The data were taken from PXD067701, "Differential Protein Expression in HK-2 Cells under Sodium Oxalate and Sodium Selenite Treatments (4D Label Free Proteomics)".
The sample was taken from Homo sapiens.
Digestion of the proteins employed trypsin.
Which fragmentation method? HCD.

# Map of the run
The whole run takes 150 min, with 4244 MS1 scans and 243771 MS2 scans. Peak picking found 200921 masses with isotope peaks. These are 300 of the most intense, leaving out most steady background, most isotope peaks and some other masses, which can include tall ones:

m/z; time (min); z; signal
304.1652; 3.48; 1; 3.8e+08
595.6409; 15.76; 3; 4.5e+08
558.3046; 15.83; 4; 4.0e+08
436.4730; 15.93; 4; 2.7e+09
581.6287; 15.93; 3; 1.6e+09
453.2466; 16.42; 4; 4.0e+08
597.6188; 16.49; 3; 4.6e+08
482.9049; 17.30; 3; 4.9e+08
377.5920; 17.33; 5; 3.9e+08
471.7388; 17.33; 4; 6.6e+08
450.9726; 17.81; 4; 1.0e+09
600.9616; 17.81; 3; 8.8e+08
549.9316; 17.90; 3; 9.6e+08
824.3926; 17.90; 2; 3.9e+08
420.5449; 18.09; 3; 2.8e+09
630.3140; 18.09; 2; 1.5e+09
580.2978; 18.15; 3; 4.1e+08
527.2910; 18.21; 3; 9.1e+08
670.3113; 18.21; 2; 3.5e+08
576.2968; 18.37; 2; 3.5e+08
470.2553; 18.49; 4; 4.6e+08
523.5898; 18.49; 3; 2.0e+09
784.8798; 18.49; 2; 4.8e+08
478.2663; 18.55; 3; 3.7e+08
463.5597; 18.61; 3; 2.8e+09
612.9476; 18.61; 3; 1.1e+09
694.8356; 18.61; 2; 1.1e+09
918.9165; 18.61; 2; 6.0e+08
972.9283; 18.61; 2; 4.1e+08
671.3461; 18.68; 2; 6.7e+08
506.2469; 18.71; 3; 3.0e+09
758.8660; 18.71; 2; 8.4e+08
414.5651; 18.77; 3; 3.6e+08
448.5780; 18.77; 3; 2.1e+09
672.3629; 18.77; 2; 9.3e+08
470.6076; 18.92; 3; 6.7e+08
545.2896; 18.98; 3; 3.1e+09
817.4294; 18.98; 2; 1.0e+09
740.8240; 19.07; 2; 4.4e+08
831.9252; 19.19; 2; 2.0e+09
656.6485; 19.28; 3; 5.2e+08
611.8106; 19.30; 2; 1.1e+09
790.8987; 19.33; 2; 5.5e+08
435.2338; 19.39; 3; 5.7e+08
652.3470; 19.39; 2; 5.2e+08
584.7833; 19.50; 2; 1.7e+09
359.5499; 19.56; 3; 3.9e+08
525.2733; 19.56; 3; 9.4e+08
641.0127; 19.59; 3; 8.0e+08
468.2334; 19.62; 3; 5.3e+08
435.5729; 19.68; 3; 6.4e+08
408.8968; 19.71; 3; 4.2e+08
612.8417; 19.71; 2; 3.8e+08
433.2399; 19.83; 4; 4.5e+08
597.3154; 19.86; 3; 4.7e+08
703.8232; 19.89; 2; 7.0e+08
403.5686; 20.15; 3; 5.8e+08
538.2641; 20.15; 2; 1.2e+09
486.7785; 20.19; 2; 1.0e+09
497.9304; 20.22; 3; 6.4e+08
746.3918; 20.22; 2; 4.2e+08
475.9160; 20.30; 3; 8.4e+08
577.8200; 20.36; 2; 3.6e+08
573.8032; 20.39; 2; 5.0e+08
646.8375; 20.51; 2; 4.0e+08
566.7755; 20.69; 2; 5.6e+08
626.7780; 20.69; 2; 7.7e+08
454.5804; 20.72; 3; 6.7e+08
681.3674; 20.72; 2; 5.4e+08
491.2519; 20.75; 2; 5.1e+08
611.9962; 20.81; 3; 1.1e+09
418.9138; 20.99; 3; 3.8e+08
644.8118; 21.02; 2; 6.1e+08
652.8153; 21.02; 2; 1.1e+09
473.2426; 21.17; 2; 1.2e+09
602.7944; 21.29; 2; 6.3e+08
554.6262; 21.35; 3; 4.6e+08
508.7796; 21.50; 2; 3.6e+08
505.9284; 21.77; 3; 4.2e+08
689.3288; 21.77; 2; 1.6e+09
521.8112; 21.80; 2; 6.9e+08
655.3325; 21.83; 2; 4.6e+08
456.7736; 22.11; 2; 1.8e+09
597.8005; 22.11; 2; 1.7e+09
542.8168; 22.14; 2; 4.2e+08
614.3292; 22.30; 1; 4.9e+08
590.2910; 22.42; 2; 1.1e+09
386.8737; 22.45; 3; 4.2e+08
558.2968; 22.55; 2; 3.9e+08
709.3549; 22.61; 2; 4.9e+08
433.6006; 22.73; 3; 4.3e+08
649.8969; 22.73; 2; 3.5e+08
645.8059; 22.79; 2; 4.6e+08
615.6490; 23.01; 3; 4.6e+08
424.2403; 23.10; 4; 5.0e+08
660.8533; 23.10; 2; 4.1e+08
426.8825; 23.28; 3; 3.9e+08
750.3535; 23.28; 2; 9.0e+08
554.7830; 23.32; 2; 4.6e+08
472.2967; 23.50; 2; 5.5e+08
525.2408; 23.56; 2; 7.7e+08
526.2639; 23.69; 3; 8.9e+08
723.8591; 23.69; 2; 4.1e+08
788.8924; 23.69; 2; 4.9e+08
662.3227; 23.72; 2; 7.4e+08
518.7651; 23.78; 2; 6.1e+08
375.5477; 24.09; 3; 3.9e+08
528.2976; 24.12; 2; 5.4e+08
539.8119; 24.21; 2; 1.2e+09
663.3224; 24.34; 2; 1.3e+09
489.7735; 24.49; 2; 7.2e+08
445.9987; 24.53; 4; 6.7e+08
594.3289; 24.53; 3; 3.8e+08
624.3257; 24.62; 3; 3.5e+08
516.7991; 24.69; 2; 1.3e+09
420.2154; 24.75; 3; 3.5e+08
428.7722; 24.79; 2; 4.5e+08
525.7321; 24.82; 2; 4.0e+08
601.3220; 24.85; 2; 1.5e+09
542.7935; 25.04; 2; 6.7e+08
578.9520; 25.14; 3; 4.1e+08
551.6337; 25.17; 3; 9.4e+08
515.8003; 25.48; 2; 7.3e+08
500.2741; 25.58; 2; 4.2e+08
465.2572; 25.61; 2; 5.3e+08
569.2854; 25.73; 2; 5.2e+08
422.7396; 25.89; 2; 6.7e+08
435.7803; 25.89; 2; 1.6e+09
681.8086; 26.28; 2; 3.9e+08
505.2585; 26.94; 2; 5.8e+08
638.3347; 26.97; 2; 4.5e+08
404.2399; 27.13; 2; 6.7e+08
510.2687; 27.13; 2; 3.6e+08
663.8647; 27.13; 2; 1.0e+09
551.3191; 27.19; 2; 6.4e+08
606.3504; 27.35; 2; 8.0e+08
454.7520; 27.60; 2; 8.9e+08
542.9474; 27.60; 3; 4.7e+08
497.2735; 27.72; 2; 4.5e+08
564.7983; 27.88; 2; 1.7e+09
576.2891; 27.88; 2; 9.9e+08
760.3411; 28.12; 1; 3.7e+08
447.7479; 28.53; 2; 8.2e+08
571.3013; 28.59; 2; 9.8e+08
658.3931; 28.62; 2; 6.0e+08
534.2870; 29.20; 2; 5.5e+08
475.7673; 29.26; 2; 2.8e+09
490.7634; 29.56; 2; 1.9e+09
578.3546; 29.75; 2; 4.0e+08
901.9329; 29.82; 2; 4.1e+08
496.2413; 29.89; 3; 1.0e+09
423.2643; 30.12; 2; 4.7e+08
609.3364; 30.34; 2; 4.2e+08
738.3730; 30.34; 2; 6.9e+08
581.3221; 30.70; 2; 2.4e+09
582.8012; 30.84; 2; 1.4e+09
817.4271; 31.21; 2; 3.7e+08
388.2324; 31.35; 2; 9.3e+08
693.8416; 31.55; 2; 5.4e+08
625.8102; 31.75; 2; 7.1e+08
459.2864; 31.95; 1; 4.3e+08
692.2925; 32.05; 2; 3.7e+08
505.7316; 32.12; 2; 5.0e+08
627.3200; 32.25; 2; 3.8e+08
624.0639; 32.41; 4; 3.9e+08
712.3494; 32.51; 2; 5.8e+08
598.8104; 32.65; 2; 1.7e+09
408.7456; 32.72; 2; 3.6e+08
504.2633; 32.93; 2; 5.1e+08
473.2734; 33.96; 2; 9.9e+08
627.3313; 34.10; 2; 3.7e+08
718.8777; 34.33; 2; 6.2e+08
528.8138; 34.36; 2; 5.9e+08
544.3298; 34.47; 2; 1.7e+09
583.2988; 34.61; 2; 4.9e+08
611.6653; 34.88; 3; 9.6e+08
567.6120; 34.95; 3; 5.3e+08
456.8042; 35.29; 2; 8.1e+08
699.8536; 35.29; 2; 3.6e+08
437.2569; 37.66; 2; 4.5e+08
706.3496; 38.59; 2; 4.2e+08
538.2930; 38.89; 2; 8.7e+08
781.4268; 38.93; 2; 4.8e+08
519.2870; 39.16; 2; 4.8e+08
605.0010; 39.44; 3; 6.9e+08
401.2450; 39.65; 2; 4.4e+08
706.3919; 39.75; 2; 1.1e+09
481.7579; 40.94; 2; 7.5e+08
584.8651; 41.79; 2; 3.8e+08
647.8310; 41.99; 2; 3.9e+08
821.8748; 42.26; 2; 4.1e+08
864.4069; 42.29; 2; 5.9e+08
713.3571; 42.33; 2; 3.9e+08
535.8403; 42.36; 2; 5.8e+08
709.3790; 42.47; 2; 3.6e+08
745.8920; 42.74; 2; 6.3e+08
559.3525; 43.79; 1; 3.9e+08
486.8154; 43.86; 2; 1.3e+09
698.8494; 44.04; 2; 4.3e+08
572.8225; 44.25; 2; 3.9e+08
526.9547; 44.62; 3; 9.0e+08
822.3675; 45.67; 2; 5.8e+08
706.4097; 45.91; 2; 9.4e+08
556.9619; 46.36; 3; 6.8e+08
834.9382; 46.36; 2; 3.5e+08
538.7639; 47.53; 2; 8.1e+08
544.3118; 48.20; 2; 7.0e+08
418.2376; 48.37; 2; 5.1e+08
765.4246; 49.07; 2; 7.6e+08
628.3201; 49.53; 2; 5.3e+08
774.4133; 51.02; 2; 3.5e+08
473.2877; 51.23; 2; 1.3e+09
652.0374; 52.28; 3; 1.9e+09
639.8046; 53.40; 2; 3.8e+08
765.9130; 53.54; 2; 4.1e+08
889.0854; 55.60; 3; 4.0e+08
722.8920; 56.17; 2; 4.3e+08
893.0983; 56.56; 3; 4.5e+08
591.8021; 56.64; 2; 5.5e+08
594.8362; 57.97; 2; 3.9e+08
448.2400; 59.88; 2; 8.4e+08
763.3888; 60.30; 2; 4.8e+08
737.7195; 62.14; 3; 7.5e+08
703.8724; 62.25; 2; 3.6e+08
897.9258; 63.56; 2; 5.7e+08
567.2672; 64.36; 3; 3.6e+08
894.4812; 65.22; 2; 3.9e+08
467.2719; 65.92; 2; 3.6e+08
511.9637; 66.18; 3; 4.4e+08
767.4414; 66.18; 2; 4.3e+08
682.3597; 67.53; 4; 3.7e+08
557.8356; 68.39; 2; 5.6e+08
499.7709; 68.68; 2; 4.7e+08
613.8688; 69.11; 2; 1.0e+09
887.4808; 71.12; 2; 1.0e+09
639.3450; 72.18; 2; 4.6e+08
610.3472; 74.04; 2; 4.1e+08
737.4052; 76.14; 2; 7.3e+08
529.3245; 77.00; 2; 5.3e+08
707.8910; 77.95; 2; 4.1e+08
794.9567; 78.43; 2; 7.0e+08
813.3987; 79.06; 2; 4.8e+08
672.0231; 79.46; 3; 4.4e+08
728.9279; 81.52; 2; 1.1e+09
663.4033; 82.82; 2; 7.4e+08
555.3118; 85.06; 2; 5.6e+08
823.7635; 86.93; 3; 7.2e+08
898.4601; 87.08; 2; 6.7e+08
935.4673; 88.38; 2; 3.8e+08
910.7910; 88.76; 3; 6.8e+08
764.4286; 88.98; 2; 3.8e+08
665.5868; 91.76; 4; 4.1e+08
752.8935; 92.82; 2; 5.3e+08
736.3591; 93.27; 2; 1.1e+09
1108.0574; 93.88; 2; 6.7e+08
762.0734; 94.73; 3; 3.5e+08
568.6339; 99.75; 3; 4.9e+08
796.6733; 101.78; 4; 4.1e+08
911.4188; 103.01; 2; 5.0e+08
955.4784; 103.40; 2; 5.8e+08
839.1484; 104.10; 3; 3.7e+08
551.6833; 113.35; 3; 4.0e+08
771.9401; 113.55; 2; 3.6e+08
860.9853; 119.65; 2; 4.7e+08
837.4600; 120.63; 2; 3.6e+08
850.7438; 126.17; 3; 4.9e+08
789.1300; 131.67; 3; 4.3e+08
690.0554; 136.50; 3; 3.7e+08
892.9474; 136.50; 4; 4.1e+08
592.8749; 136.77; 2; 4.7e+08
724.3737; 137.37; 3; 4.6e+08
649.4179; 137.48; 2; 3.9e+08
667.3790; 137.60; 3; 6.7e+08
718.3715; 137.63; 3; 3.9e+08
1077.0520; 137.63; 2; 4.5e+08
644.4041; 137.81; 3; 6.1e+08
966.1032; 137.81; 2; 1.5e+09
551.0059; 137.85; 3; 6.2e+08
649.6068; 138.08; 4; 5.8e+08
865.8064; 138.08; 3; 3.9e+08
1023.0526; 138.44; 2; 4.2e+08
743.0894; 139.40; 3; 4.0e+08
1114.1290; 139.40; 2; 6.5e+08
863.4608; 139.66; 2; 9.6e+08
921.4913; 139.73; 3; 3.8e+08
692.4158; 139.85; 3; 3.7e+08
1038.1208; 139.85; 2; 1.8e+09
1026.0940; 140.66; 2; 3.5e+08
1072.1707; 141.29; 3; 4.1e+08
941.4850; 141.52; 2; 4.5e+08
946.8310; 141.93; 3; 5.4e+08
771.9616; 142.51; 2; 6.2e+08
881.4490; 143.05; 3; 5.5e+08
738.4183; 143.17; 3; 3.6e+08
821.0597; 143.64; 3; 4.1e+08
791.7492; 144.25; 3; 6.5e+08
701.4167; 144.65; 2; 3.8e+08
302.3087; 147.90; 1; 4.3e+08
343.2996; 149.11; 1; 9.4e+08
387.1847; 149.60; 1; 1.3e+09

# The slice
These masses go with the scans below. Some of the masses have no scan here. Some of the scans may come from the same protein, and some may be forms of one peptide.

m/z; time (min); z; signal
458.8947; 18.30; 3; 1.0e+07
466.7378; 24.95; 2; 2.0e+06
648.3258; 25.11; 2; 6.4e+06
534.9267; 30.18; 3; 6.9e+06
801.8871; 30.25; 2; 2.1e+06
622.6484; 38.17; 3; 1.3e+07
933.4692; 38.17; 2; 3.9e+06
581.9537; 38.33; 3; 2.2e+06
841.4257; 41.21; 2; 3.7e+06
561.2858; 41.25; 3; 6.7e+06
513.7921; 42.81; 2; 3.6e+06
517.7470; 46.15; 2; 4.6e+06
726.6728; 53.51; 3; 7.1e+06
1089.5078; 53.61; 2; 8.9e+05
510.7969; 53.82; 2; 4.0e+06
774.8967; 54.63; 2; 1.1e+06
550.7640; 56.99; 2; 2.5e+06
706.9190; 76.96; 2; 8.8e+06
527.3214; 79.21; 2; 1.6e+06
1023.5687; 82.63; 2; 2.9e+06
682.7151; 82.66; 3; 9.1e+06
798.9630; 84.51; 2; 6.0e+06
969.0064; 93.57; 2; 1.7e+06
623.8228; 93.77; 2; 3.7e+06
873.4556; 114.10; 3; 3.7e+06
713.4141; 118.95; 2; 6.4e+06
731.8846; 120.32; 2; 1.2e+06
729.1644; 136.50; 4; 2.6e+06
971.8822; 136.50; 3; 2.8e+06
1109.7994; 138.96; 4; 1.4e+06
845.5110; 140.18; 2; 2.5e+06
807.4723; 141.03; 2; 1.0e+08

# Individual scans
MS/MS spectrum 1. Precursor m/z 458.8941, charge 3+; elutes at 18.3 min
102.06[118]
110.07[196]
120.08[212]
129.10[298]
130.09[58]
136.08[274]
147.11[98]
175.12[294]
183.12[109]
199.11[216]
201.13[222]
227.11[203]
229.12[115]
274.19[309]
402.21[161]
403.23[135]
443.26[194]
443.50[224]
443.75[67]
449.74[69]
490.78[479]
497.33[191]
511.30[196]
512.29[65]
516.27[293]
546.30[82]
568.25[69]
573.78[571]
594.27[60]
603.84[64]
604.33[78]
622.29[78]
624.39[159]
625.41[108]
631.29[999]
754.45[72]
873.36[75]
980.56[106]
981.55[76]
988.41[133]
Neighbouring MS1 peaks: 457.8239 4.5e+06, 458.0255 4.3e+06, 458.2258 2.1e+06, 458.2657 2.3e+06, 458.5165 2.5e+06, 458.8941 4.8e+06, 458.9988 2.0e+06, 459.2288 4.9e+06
Leading candidate: LDDLDREDEVR, very strong, 99%
Annotation: 102.06 -> immonium E, 175.12 -> y1, 201.13 -> a2, 229.12 -> b2, 274.19 -> y2, 402.21 -> y6++, 403.23 -> y3, 516.27 -> y8++, 573.78 -> y9++, 622.29 -> y10-H2O++, 631.29 -> y10++

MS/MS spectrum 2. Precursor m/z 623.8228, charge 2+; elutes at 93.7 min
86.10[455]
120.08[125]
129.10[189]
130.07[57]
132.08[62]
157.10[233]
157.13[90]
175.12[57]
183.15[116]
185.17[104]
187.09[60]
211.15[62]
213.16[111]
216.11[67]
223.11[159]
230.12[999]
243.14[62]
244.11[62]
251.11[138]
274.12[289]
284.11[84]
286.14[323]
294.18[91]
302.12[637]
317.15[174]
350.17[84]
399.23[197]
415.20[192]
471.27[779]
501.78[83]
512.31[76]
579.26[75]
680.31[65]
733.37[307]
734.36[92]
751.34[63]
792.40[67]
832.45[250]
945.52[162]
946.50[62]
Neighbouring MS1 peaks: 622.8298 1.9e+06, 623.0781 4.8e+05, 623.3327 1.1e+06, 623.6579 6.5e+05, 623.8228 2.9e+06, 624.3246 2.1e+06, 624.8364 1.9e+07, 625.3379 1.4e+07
Leading candidate: DWLVFDPAQR, very strong, 99%
Annotation: 86.10 -> immonium L/I, 120.08 -> immonium F, 175.12 -> y1, 185.17 -> internal-LV-CO, 213.16 -> internal-LV, 274.12 -> a2, 284.11 -> b2-H2O, 302.12 -> b2, 415.20 -> b3, 471.27 -> y4, 733.37 -> y6, 832.45 -> y7, 945.52 -> y8

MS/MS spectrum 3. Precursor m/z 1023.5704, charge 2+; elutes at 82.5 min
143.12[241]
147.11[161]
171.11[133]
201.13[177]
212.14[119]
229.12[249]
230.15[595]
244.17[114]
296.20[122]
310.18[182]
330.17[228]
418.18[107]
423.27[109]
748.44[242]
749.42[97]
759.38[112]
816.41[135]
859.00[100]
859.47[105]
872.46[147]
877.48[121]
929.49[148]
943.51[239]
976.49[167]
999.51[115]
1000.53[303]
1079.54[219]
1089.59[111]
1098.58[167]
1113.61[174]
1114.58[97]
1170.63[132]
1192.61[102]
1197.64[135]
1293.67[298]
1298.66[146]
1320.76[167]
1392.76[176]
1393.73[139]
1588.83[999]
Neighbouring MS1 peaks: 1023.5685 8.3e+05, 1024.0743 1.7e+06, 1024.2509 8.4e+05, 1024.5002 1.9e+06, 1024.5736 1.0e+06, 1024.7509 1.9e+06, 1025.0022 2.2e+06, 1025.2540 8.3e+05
Leading candidate: DLTKPVVTISDEPDILYK, very strong, 99%
Annotation: 147.11 -> y1, 201.13 -> a2, 212.14 -> internal-TK-H2O, 229.12 -> b2, 230.15 -> internal-TK, 296.20 -> internal-PVV, 310.18 -> y2, 330.17 -> b3, 423.27 -> y3, 748.44 -> y6, 859.00 -> y15++, 859.47 -> y7-H2O, 877.48 -> y7, 1079.54 -> y9, 1192.61 -> y10, 1293.67 -> y11, 1392.76 -> y12, 1588.83 -> y14

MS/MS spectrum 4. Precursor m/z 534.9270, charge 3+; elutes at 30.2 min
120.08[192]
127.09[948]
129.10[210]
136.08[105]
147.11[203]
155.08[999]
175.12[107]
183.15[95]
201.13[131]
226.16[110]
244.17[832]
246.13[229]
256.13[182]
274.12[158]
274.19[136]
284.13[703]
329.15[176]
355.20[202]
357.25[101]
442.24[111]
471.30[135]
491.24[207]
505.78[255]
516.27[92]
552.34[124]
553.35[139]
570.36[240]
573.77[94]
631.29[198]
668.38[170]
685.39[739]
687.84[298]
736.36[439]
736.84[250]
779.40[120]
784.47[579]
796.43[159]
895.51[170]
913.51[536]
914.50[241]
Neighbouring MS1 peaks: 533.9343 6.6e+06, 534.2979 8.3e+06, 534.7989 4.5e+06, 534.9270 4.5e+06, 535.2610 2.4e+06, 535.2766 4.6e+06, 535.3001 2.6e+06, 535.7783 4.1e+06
Against scan 1, this peptide measures about 228.10 Da heavier. Shared peaks include that scan's y1, y2, y8++, y9++ and y10++.
Leading candidate: MPLDDLDREDEVR, strong, 90%
Annotation: 175.12 -> y1, 274.19 -> y2, 491.24 -> y12+++, 516.27 -> y8++, 573.77 -> y9++, 631.29 -> y10++, 687.84 -> y11++, 736.36 -> y12++

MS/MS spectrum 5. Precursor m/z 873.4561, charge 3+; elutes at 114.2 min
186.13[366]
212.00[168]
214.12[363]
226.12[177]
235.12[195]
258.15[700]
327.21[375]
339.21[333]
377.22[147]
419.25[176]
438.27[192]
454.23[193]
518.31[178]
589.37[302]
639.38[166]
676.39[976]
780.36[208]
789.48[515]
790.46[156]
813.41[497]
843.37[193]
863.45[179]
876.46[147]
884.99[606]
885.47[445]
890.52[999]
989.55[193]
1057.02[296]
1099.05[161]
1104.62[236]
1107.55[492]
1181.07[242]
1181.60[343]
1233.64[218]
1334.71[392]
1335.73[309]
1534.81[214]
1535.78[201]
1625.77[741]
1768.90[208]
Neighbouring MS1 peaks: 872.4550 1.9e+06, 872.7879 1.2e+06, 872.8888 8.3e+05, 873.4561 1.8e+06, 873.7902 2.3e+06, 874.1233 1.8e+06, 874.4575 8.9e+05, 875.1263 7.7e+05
Leading candidate: SGLFTNTEPHSITEDVTISAVMLR, very strong, 99%
Annotation: 235.12 -> internal-PH, 258.15 -> b3, 419.25 -> y3, 518.31 -> y4, 676.39 -> y6, 789.48 -> y7, 876.46 -> y16-NH3++, 884.99 -> y16++, 890.52 -> y8, 1057.02 -> y19++, 1099.05 -> y20-NH3++, 1104.62 -> y10, 1107.55 -> y20++, 1181.07 -> y21++, 1233.64 -> y11, 1334.71 -> y12, 1534.81 -> y14, 1768.90 -> y16

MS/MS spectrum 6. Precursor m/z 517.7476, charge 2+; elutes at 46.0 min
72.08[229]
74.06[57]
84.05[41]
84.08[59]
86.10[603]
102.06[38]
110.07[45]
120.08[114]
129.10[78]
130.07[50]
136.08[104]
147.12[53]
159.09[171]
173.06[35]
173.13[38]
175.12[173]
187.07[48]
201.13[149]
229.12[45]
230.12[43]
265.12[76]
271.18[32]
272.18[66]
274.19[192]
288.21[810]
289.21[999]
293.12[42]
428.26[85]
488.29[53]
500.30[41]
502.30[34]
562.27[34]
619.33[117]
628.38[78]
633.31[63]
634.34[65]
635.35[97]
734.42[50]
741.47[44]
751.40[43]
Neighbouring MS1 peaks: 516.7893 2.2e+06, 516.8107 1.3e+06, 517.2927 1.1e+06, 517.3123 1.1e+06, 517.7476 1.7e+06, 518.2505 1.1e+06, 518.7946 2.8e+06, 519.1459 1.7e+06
Leading candidate: DGGWMVDVR, moderate, 80%
Annotation: 72.08 -> immonium V, 159.09 -> immonium W, 173.06 -> b2, 175.12 -> y1, 274.19 -> y2, 488.29 -> y4, 619.33 -> y5

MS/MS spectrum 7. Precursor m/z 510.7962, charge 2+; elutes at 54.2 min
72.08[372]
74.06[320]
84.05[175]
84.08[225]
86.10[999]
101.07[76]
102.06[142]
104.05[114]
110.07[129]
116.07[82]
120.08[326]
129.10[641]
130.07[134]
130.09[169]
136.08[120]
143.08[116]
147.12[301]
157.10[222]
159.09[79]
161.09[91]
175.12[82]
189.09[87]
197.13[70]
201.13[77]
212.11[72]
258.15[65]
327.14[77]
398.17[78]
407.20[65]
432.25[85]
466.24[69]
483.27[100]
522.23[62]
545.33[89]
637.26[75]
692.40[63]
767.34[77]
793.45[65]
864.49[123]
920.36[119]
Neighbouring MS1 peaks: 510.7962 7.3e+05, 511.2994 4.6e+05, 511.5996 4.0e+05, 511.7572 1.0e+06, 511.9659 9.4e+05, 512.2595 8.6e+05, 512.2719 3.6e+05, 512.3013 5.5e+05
Leading candidate: GVATFIGLDK, very strong, 99%
Annotation: 72.08 -> immonium V, 74.06 -> immonium T, 84.08 -> immonium K-NH3, 86.10 -> immonium L/I, 120.08 -> immonium F, 129.10 -> a2, 130.09 -> y1-NH3, 147.12 -> y1, 157.10 -> b2, 432.25 -> y4, 545.33 -> y5, 692.40 -> y6, 793.45 -> y7, 864.49 -> y8

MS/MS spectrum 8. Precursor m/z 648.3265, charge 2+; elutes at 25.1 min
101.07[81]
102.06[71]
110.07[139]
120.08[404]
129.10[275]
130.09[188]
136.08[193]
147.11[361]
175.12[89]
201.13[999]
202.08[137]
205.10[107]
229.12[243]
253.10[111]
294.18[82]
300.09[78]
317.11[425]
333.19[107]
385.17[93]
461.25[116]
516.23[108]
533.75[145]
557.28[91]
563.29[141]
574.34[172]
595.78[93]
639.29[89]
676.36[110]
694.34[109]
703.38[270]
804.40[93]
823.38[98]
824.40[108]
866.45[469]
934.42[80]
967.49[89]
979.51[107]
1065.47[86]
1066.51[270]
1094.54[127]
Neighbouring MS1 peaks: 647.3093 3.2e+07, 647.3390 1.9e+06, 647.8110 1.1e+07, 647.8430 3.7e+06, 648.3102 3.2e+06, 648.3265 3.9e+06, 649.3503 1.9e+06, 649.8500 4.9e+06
Leading candidate: SNDLYELQASR, very strong, 99%
Annotation: 101.07 -> immonium Q, 102.06 -> immonium E, 136.08 -> immonium Y, 175.12 -> y1, 202.08 -> b2, 300.09 -> b3-NH3, 317.11 -> b3, 333.19 -> y3, 461.25 -> y4, 574.34 -> y5, 703.38 -> y6, 866.45 -> y7, 1094.54 -> y9

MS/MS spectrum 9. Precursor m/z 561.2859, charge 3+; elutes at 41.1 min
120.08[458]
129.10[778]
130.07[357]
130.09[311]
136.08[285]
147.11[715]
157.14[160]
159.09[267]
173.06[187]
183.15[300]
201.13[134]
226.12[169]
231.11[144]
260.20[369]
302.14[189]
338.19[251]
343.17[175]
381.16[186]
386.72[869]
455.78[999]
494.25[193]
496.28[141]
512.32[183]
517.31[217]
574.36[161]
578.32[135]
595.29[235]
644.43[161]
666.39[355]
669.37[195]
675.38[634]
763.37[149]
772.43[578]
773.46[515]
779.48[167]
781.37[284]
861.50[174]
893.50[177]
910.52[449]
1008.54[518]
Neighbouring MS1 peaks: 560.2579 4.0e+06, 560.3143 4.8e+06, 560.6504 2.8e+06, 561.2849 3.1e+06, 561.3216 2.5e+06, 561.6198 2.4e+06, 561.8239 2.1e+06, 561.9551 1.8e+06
Leading candidate: DGAHLTWEPPSVTSGK, very strong, 99%
Annotation: 129.10 -> y1-H2O, 130.09 -> y1-NH3, 147.11 -> y1, 159.09 -> immonium W, 173.06 -> b2, 338.19 -> y7++, 381.16 -> b4, 386.72 -> y8++, 578.32 -> y6, 595.29 -> b6, 763.37 -> b7-H2O, 772.43 -> y8, 781.37 -> b7

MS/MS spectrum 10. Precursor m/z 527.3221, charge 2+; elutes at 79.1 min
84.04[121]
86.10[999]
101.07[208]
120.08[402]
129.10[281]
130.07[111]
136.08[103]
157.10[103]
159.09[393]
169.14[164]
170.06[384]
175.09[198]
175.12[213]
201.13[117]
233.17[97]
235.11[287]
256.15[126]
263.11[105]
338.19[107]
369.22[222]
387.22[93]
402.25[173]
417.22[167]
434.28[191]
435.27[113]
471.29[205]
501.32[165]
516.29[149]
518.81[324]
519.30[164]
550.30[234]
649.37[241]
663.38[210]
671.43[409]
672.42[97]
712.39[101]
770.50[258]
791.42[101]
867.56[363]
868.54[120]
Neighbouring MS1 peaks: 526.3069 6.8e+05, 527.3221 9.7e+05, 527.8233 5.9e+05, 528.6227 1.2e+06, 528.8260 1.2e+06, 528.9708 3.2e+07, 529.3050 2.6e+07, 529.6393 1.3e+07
Leading candidate: WPVGLVGGLR, very strong, 99%
Annotation: 86.10 -> immonium L/I, 129.10 -> internal-VG-CO, 157.10 -> internal-VG, 159.09 -> immonium W, 175.12 -> y1, 256.15 -> a2, 402.25 -> y4, 434.28 -> y9++, 518.81 -> precursor-NH3++, 671.43 -> y7, 770.50 -> y8, 867.56 -> y9

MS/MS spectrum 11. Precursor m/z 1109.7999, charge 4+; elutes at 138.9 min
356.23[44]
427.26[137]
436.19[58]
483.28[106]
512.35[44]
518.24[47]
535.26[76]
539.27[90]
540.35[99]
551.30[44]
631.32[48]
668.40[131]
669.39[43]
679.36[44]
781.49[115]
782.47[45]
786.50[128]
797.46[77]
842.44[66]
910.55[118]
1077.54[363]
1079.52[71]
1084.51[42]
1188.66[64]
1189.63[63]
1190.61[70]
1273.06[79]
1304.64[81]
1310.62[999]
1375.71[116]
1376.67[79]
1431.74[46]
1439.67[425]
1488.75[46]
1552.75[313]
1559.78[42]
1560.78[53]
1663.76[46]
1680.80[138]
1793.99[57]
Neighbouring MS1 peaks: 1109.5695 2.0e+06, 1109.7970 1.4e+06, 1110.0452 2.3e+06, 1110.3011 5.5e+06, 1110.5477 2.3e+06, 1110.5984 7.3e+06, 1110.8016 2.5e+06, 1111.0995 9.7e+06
Leading candidate: TYGNVLVLDGVIQC(cam)TERDEFSYQEMIANLPLC(cam)SHPNPR, weak, 60%
Annotation: 436.19 -> b4, 483.28 -> y4, 518.24 -> b5-NH3, 535.26 -> b5, 539.27 -> y9++, 631.32 -> b6-NH3, 679.36 -> y12-H2O++, 1077.54 -> y9, 1190.61 -> y10, 1304.64 -> y11, 1375.71 -> y12, 1488.75 -> y13

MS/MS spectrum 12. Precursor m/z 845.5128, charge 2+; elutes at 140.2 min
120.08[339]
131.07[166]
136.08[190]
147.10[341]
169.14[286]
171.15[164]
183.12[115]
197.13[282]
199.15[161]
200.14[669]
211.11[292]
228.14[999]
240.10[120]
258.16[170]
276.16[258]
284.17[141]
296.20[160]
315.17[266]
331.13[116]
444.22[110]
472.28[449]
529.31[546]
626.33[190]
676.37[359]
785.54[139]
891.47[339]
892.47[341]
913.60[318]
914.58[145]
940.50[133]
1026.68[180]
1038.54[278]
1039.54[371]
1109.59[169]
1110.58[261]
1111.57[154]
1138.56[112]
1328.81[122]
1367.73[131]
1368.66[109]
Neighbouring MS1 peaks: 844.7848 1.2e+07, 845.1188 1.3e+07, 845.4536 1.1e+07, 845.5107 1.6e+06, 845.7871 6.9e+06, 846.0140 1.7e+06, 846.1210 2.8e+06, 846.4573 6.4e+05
Leading candidate: VVYSNTIQSIIAIIR, weak, 55%
Annotation: 136.08 -> immonium Y, 171.15 -> a2, 199.15 -> b2, 913.60 -> y8, 1026.68 -> y9, 1328.81 -> y12

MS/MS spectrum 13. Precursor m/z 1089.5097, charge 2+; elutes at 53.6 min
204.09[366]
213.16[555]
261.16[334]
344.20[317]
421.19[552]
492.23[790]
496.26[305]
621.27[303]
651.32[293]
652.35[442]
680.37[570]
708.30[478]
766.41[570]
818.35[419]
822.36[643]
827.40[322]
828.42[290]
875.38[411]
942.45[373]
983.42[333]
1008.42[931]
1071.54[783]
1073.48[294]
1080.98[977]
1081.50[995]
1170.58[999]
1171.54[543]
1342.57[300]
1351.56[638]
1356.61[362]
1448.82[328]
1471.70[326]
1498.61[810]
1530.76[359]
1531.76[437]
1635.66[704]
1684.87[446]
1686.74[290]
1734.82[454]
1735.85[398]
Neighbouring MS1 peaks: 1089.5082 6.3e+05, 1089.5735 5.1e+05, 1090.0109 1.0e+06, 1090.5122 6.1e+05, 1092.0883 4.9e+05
Leading candidate: VLMAQHFDEVWNSEAC(cam)NK, very strong, 99%
Annotation: 213.16 -> b2, 261.16 -> y2, 344.20 -> b3, 421.19 -> y3, 492.23 -> y4, 621.27 -> y5, 680.37 -> b6, 708.30 -> y6, 818.35 -> y13++, 942.45 -> b8, 983.42 -> y16++, 1008.42 -> y8, 1080.98 -> precursor-NH3++, 1170.58 -> b10, 1351.56 -> y11, 1498.61 -> y12, 1635.66 -> y13, 1686.74 -> b14

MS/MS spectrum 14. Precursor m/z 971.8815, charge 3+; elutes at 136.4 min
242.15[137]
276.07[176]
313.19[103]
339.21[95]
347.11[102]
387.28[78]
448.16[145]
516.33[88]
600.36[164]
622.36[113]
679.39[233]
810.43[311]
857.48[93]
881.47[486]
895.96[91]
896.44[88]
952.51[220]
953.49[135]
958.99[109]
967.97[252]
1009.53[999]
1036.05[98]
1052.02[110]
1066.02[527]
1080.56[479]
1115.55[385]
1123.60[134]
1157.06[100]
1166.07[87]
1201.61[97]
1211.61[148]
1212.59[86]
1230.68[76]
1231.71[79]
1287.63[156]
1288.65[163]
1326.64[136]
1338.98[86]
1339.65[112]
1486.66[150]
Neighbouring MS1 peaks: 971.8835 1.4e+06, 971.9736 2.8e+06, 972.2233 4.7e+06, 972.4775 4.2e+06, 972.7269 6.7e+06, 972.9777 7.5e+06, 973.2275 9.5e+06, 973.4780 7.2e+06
Leading candidate: LQAAATLTEVANGIESLGVKPDLPPPPSK, weak, 60%
Annotation: 242.15 -> b2, 313.19 -> b3, 622.36 -> y6, 857.48 -> y17-NH3++, 881.47 -> b9-H2O, 1231.71 -> y12

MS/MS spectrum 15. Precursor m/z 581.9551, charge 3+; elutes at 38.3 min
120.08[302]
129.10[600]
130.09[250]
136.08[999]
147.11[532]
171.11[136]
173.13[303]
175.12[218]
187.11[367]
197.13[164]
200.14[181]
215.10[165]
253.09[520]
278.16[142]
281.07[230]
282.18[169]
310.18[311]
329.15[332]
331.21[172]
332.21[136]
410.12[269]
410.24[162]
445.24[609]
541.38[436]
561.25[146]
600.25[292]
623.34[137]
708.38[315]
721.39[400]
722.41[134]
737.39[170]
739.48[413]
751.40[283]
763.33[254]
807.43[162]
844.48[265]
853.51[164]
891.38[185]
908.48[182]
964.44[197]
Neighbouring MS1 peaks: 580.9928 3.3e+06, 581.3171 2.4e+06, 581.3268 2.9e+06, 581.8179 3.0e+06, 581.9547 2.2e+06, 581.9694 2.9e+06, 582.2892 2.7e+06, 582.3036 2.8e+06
Leading candidate: C(pyrocam)HEMKPNLGAIAEYK, weak, 40%
Annotation: 129.10 -> y1-H2O, 130.09 -> y1-NH3, 136.08 -> immonium Y, 147.11 -> y1, 281.07 -> b2, 310.18 -> y2, 410.12 -> b3, 561.25 -> b10++, 623.34 -> y5, 751.40 -> y7

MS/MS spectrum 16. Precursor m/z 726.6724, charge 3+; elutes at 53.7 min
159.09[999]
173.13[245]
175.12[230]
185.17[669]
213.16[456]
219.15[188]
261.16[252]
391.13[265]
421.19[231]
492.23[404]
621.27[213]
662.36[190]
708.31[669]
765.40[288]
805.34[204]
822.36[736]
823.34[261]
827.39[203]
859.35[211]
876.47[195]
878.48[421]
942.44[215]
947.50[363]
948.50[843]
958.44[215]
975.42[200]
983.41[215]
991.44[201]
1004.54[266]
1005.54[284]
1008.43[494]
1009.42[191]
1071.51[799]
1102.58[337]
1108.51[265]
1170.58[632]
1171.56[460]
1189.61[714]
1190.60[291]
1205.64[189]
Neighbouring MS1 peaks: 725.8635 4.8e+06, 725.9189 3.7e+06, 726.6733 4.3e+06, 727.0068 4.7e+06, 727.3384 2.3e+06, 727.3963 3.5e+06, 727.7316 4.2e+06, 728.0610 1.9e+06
The same neutral mass as scan 13, in a different charge state and at about the same time. Recurring here: scan 13's b10, y2, y3, y4, y5, y6, y8 and y16++.
Leading candidate: VLMAQHFDEVWNSEAC(cam)NK, very strong, 99%
Annotation: 159.09 -> immonium W, 185.17 -> a2, 213.16 -> b2, 261.16 -> y2, 421.19 -> y3, 492.23 -> y4, 621.27 -> y5, 662.36 -> b6-H2O, 708.31 -> y6, 805.34 -> y7-NH3, 822.36 -> y7, 942.44 -> b8, 983.41 -> y16++, 1008.43 -> y8, 1071.51 -> b9, 1170.58 -> b10

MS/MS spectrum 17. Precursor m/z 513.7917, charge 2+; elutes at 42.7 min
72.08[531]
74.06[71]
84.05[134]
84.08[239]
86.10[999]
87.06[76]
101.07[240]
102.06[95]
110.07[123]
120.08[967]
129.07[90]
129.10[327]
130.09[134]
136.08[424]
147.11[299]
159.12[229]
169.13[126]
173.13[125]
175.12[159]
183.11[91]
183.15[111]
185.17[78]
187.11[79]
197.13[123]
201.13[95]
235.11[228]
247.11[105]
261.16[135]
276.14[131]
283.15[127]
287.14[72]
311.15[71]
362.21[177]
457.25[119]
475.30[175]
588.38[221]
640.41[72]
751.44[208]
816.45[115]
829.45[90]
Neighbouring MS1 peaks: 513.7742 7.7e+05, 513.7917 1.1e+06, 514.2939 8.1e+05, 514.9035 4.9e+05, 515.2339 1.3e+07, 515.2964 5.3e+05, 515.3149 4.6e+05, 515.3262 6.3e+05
Leading candidate: AGFYIITNK, very strong, 99%
Annotation: 74.06 -> immonium T, 84.08 -> immonium K-NH3, 86.10 -> immonium L/I, 87.06 -> immonium N, 101.07 -> a2, 120.08 -> immonium F, 129.07 -> b2, 129.10 -> y1-H2O, 130.09 -> y1-NH3, 136.08 -> immonium Y, 147.11 -> y1, 261.16 -> y2, 276.14 -> b3, 283.15 -> internal-FY-CO, 311.15 -> internal-FY, 362.21 -> y3, 475.30 -> y4, 588.38 -> y5, 751.44 -> y6

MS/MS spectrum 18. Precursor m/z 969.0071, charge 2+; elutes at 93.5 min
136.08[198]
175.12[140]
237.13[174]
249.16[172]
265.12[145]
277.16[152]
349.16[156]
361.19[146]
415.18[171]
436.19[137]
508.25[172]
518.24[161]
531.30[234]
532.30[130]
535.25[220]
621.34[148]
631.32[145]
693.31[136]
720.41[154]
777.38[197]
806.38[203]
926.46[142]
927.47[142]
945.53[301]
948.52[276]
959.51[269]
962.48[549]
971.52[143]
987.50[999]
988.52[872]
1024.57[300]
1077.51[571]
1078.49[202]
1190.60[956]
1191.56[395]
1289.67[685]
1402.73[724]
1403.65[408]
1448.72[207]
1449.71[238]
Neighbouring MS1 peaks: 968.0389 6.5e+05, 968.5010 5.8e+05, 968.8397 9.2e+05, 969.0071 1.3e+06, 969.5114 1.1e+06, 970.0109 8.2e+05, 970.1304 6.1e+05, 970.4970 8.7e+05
Leading candidate: TYGNVLVLDGVIQC(cam)TER, very strong, 99%
Annotation: 136.08 -> immonium Y, 175.12 -> y1, 237.13 -> a2, 265.12 -> b2, 436.19 -> b4, 535.25 -> b5, 631.32 -> b6-NH3, 693.31 -> y5, 806.38 -> y6, 962.48 -> y8, 1077.51 -> y9, 1190.60 -> y10, 1289.67 -> y11

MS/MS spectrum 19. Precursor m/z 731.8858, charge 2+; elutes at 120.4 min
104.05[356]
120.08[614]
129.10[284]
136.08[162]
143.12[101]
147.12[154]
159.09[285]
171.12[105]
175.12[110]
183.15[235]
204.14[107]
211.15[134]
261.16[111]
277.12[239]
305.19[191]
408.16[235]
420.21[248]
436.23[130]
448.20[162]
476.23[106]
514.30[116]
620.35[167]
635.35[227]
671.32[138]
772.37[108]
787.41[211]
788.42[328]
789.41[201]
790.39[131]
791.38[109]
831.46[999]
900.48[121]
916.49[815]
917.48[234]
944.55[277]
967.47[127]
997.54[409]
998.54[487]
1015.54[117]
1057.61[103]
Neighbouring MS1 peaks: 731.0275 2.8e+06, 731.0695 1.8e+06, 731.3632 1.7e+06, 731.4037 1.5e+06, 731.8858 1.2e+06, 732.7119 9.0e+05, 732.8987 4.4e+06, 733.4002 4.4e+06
Leading candidate: FGGWVPLVMDDVK, weak, 60%
Annotation: 104.05 -> immonium M, 120.08 -> immonium F, 129.10 -> y1-H2O, 147.12 -> y1, 159.09 -> immonium W, 448.20 -> b4, 476.23 -> y4, 916.49 -> y8, 997.54 -> y9-H2O, 998.54 -> y9-NH3, 1015.54 -> y9

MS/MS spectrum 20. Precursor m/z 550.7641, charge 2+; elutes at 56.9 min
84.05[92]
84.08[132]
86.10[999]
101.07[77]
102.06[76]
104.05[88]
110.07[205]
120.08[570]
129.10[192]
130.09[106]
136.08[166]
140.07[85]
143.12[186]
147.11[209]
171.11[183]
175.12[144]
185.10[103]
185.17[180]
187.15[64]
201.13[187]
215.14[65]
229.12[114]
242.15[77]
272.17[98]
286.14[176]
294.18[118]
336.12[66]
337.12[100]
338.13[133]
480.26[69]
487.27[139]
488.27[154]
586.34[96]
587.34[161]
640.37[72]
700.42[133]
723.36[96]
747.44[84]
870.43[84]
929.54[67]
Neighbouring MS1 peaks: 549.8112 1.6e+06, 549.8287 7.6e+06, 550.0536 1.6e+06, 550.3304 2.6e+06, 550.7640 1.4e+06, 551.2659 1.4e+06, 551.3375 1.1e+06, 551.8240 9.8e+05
Leading candidate: ETFNEWFK, strong, 90%
Annotation: 84.05 -> immonium E-H2O, 84.08 -> immonium K-NH3, 102.06 -> a1, 120.08 -> immonium F, 129.10 -> y1-H2O, 130.09 -> y1-NH3, 147.11 -> y1, 294.18 -> y2, 480.26 -> y3, 723.36 -> y5, 870.43 -> y6

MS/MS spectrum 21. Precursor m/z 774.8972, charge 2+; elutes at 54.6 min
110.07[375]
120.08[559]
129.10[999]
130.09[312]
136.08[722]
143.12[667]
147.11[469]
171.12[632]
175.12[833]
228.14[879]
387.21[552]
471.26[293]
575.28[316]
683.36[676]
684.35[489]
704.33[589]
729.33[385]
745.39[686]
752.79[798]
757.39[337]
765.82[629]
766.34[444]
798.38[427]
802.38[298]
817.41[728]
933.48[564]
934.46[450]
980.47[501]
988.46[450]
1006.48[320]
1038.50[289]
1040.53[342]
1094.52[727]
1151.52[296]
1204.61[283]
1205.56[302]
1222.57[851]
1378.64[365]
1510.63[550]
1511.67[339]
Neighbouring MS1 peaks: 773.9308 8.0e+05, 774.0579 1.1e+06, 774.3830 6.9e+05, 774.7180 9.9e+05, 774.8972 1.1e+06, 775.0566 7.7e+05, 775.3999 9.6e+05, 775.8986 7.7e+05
Leading candidate: AVGVQNYLEEAAER, very strong, 99%
Annotation: 136.08 -> immonium Y, 143.12 -> a2, 171.12 -> b2, 175.12 -> y1, 228.14 -> b3, 575.28 -> y5, 704.33 -> y6, 817.41 -> y7, 980.47 -> y8, 1094.52 -> y9, 1205.56 -> y10-NH3, 1222.57 -> y10, 1378.64 -> y12

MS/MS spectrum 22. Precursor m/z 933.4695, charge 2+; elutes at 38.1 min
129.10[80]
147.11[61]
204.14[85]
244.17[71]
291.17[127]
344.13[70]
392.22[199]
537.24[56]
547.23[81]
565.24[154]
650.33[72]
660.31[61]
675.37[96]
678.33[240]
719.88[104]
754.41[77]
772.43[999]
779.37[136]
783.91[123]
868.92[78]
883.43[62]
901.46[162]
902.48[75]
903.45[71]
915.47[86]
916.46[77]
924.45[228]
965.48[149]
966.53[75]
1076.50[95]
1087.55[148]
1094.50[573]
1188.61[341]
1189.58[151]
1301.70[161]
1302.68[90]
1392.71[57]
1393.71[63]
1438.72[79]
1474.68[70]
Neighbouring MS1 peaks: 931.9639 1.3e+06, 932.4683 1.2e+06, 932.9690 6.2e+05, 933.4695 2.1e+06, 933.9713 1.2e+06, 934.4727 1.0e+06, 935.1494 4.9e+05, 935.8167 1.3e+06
Against scan 9, this peptide measures about 184.09 Da heavier. The peaks in common include scan 9's y1 and y8. Moved by the same mass: that scan's b4 to 565.24 (b6 here), b6 to 779.37 (b8 here).
Leading candidate: SPDGAHLTWEPPSVTSGK, very strong, 99%
Annotation: 129.10 -> y1-H2O, 147.11 -> y1, 204.14 -> y2, 291.17 -> y3, 392.22 -> y4, 547.23 -> b6-H2O, 565.24 -> b6, 660.31 -> b7-H2O, 675.37 -> y7, 678.33 -> b7, 719.88 -> y13++, 754.41 -> y8-H2O, 772.43 -> y8, 779.37 -> b8, 783.91 -> y15++, 901.46 -> y9, 924.45 -> precursor-H2O++, 1076.50 -> b10-H2O, 1087.55 -> y10, 1094.50 -> b10, 1188.61 -> y11, 1301.70 -> y12

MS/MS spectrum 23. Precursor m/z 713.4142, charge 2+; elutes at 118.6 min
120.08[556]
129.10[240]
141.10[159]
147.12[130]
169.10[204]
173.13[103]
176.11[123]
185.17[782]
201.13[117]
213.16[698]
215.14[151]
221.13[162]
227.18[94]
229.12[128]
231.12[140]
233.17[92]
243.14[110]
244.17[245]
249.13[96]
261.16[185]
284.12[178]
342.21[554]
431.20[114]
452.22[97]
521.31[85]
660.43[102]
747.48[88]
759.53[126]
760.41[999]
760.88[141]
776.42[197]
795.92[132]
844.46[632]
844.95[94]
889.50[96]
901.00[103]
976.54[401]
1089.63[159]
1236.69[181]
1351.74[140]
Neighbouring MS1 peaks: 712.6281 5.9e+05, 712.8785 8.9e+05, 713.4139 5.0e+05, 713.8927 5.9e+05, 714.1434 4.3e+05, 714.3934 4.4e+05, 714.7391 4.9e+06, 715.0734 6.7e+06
Leading candidate: FTETSIILFLNK, moderate, 65%
Annotation: 120.08 -> immonium F, 129.10 -> y1-H2O, 147.12 -> y1, 231.12 -> b2-H2O, 249.13 -> b2, 521.31 -> y4, 747.48 -> y6

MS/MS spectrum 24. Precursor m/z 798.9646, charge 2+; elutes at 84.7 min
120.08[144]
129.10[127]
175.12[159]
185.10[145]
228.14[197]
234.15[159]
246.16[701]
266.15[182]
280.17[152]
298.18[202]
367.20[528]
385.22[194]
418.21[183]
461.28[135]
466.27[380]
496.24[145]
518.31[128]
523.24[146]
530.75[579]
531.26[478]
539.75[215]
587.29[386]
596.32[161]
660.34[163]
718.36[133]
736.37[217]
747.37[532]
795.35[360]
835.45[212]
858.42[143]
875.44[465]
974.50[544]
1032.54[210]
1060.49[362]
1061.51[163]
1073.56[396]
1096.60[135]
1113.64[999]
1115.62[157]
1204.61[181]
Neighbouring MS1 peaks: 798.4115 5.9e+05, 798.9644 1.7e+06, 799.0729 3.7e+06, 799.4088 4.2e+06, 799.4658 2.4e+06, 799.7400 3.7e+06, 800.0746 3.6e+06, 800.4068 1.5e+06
Leading candidate: SPISVPGGSALISNLGK, weak, 60%
Annotation: 129.10 -> y1-H2O, 185.10 -> b2, 280.17 -> b3-H2O, 298.18 -> b3, 367.20 -> b4-H2O, 466.27 -> b5-H2O, 1096.60 -> y12-NH3, 1113.64 -> y12

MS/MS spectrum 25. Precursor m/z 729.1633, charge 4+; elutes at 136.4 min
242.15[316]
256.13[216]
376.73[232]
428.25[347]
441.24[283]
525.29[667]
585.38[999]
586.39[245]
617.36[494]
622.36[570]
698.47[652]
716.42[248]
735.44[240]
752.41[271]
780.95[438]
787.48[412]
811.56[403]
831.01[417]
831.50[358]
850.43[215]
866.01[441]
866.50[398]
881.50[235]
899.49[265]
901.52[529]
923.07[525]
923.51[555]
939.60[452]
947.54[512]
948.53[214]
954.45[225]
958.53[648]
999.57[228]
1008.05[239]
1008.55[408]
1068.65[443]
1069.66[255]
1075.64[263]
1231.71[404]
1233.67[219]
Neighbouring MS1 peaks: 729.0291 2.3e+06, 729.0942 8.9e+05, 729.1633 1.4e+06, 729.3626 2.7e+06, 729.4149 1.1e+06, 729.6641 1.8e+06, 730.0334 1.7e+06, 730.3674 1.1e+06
Leading candidate: LQAAATLTEVANGIESLGVKPDLPPPPSK, strong, 90%
Annotation: 242.15 -> b2, 428.25 -> y4, 622.36 -> y6, 716.42 -> y14++, 735.44 -> y7, 780.95 -> y15++, 866.01 -> y17++, 881.50 -> b9-H2O, 899.49 -> b9, 947.54 -> y9, 958.53 -> y19++, 999.57 -> y20-NH3++, 1008.05 -> y20++, 1008.55 -> y20++ isotope, 1075.64 -> y10, 1231.71 -> y12

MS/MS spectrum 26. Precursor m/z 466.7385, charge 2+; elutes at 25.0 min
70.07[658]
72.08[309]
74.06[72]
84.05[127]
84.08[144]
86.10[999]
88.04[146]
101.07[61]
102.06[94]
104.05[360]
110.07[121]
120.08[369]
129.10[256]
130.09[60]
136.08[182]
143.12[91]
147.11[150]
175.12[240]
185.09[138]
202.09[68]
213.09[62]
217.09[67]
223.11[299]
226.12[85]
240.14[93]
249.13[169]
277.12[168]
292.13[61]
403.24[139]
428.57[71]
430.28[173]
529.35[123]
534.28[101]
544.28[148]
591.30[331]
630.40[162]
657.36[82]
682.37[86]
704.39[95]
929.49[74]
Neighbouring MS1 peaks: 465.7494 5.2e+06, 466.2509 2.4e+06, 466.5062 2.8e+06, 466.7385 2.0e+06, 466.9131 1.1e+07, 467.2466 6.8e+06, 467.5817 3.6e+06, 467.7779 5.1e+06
Leading candidate: SYYQLMK, very weak, 30%
Annotation: 84.05 -> immonium Q-NH3, 84.08 -> immonium K-NH3, 86.10 -> immonium L/I, 101.07 -> immonium Q, 104.05 -> immonium M, 129.10 -> y1-H2O, 130.09 -> y1-NH3, 136.08 -> immonium Y, 147.11 -> y1, 223.11 -> a2, 682.37 -> y5

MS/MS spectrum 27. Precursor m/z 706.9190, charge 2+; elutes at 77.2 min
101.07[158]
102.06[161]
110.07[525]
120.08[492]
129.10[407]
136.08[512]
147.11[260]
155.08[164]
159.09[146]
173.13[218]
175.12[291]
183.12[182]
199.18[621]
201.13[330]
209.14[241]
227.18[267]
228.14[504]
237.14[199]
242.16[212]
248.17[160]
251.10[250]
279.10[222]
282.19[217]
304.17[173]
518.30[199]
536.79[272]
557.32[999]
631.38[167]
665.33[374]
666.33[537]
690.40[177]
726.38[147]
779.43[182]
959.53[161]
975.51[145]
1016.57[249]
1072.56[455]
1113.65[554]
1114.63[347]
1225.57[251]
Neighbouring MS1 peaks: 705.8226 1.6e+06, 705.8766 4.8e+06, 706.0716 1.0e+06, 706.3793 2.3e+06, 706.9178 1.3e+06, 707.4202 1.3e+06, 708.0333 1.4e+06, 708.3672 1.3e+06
Leading candidate: ISVPGGSALISNLGK, strong, 90%
Annotation: 129.10 -> y1-H2O, 147.11 -> y1, 173.13 -> a2, 183.12 -> b2-H2O, 201.13 -> b2, 282.19 -> b3-H2O, 518.30 -> y5, 557.32 -> y12++, 631.38 -> y6, 1016.57 -> y11, 1113.65 -> y12

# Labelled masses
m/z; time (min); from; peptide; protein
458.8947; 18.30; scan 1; LDDLDREDEVR; NUP107
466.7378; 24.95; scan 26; SYYQLMK (only a guess); SRM, if the peptide is right
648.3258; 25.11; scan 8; SNDLYELQASR; HCFC1
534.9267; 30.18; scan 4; MPLDDLDREDEVR; NUP107
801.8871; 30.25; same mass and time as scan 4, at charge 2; MPLDDLDREDEVR; NUP107
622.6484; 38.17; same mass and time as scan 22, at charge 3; SPDGAHLTWEPPSVTSGK; HCFC1
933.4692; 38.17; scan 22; SPDGAHLTWEPPSVTSGK; HCFC1
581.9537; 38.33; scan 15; C(pyrocam)HEMKPNLGAIAEYK (only a guess); SMC4, if the peptide is right
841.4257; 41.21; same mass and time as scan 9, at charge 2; DGAHLTWEPPSVTSGK; HCFC1
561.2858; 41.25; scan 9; DGAHLTWEPPSVTSGK; HCFC1
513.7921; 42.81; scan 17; AGFYIITNK; SMC4
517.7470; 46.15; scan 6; DGGWMVDVR (uncertain); NUP107, if the peptide is right
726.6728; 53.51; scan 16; VLMAQHFDEVWNSEAC(cam)NK; RECQL
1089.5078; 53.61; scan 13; VLMAQHFDEVWNSEAC(cam)NK; RECQL
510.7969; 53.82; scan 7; GVATFIGLDK; SMC4
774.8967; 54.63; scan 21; AVGVQNYLEEAAER; PUSL1
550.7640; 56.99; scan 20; ETFNEWFK; NUP107
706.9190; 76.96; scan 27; ISVPGGSALISNLGK; HCFC1
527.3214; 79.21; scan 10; WPVGLVGGLR; B3GAT3
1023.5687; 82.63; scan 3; DLTKPVVTISDEPDILYK; MRPS10
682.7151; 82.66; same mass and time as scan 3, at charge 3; DLTKPVVTISDEPDILYK; MRPS10
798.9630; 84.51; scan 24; SPISVPGGSALISNLGK (uncertain); HCFC1, if the peptide is right
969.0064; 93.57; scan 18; TYGNVLVLDGVIQC(cam)TER; SRM
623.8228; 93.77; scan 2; DWLVFDPAQR; NUP107
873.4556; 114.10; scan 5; SGLFTNTEPHSITEDVTISAVMLR; NUP107
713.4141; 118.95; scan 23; FTETSIILFLNK (uncertain); GNAI3, if the peptide is right
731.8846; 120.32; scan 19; FGGWVPLVMDDVK (uncertain); HCFC1, if the peptide is right
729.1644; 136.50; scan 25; LQAAATLTEVANGIESLGVKPDLPPPPSK; HCFC1
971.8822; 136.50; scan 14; LQAAATLTEVANGIESLGVKPDLPPPPSK (uncertain); HCFC1, if the peptide is right
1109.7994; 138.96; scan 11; TYGNVLVLDGVIQC(cam)TERDEFSYQEMIANLPLC(cam)SHPNPR (uncertain); SRM, if the peptide is right
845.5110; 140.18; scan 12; VVYSNTIQSIIAIIR (uncertain); GNAI3 (or a close relative), if the peptide is right
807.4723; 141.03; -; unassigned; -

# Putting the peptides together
- Scans 1, 2, 4, 5 and 20: 5 peptides of Nuclear pore complex protein Nup107 (NUP107, P57740). These scans cover residues 119-142, 333-345, 676-685 and 758-765 of its 925 residues. Scan 6 may belong here too.
- Scans 7 and 17: 2 peptides of Structural maintenance of chromosomes protein 4 (SMC4, Q9NTJ3). These scans cover residues 664-673 and 1137-1145 of its 1288 residues. Scan 15 may belong here too.
- Scans 8, 9, 22, 25 and 27: 5 peptides of Host cell factor 1 (HCFC1, P51610). These scans cover residues 107-117, 668-682, 1775-1803 and 1902-1919 of its 2035 residues. Scans 14, 19 and 24 may belong here too.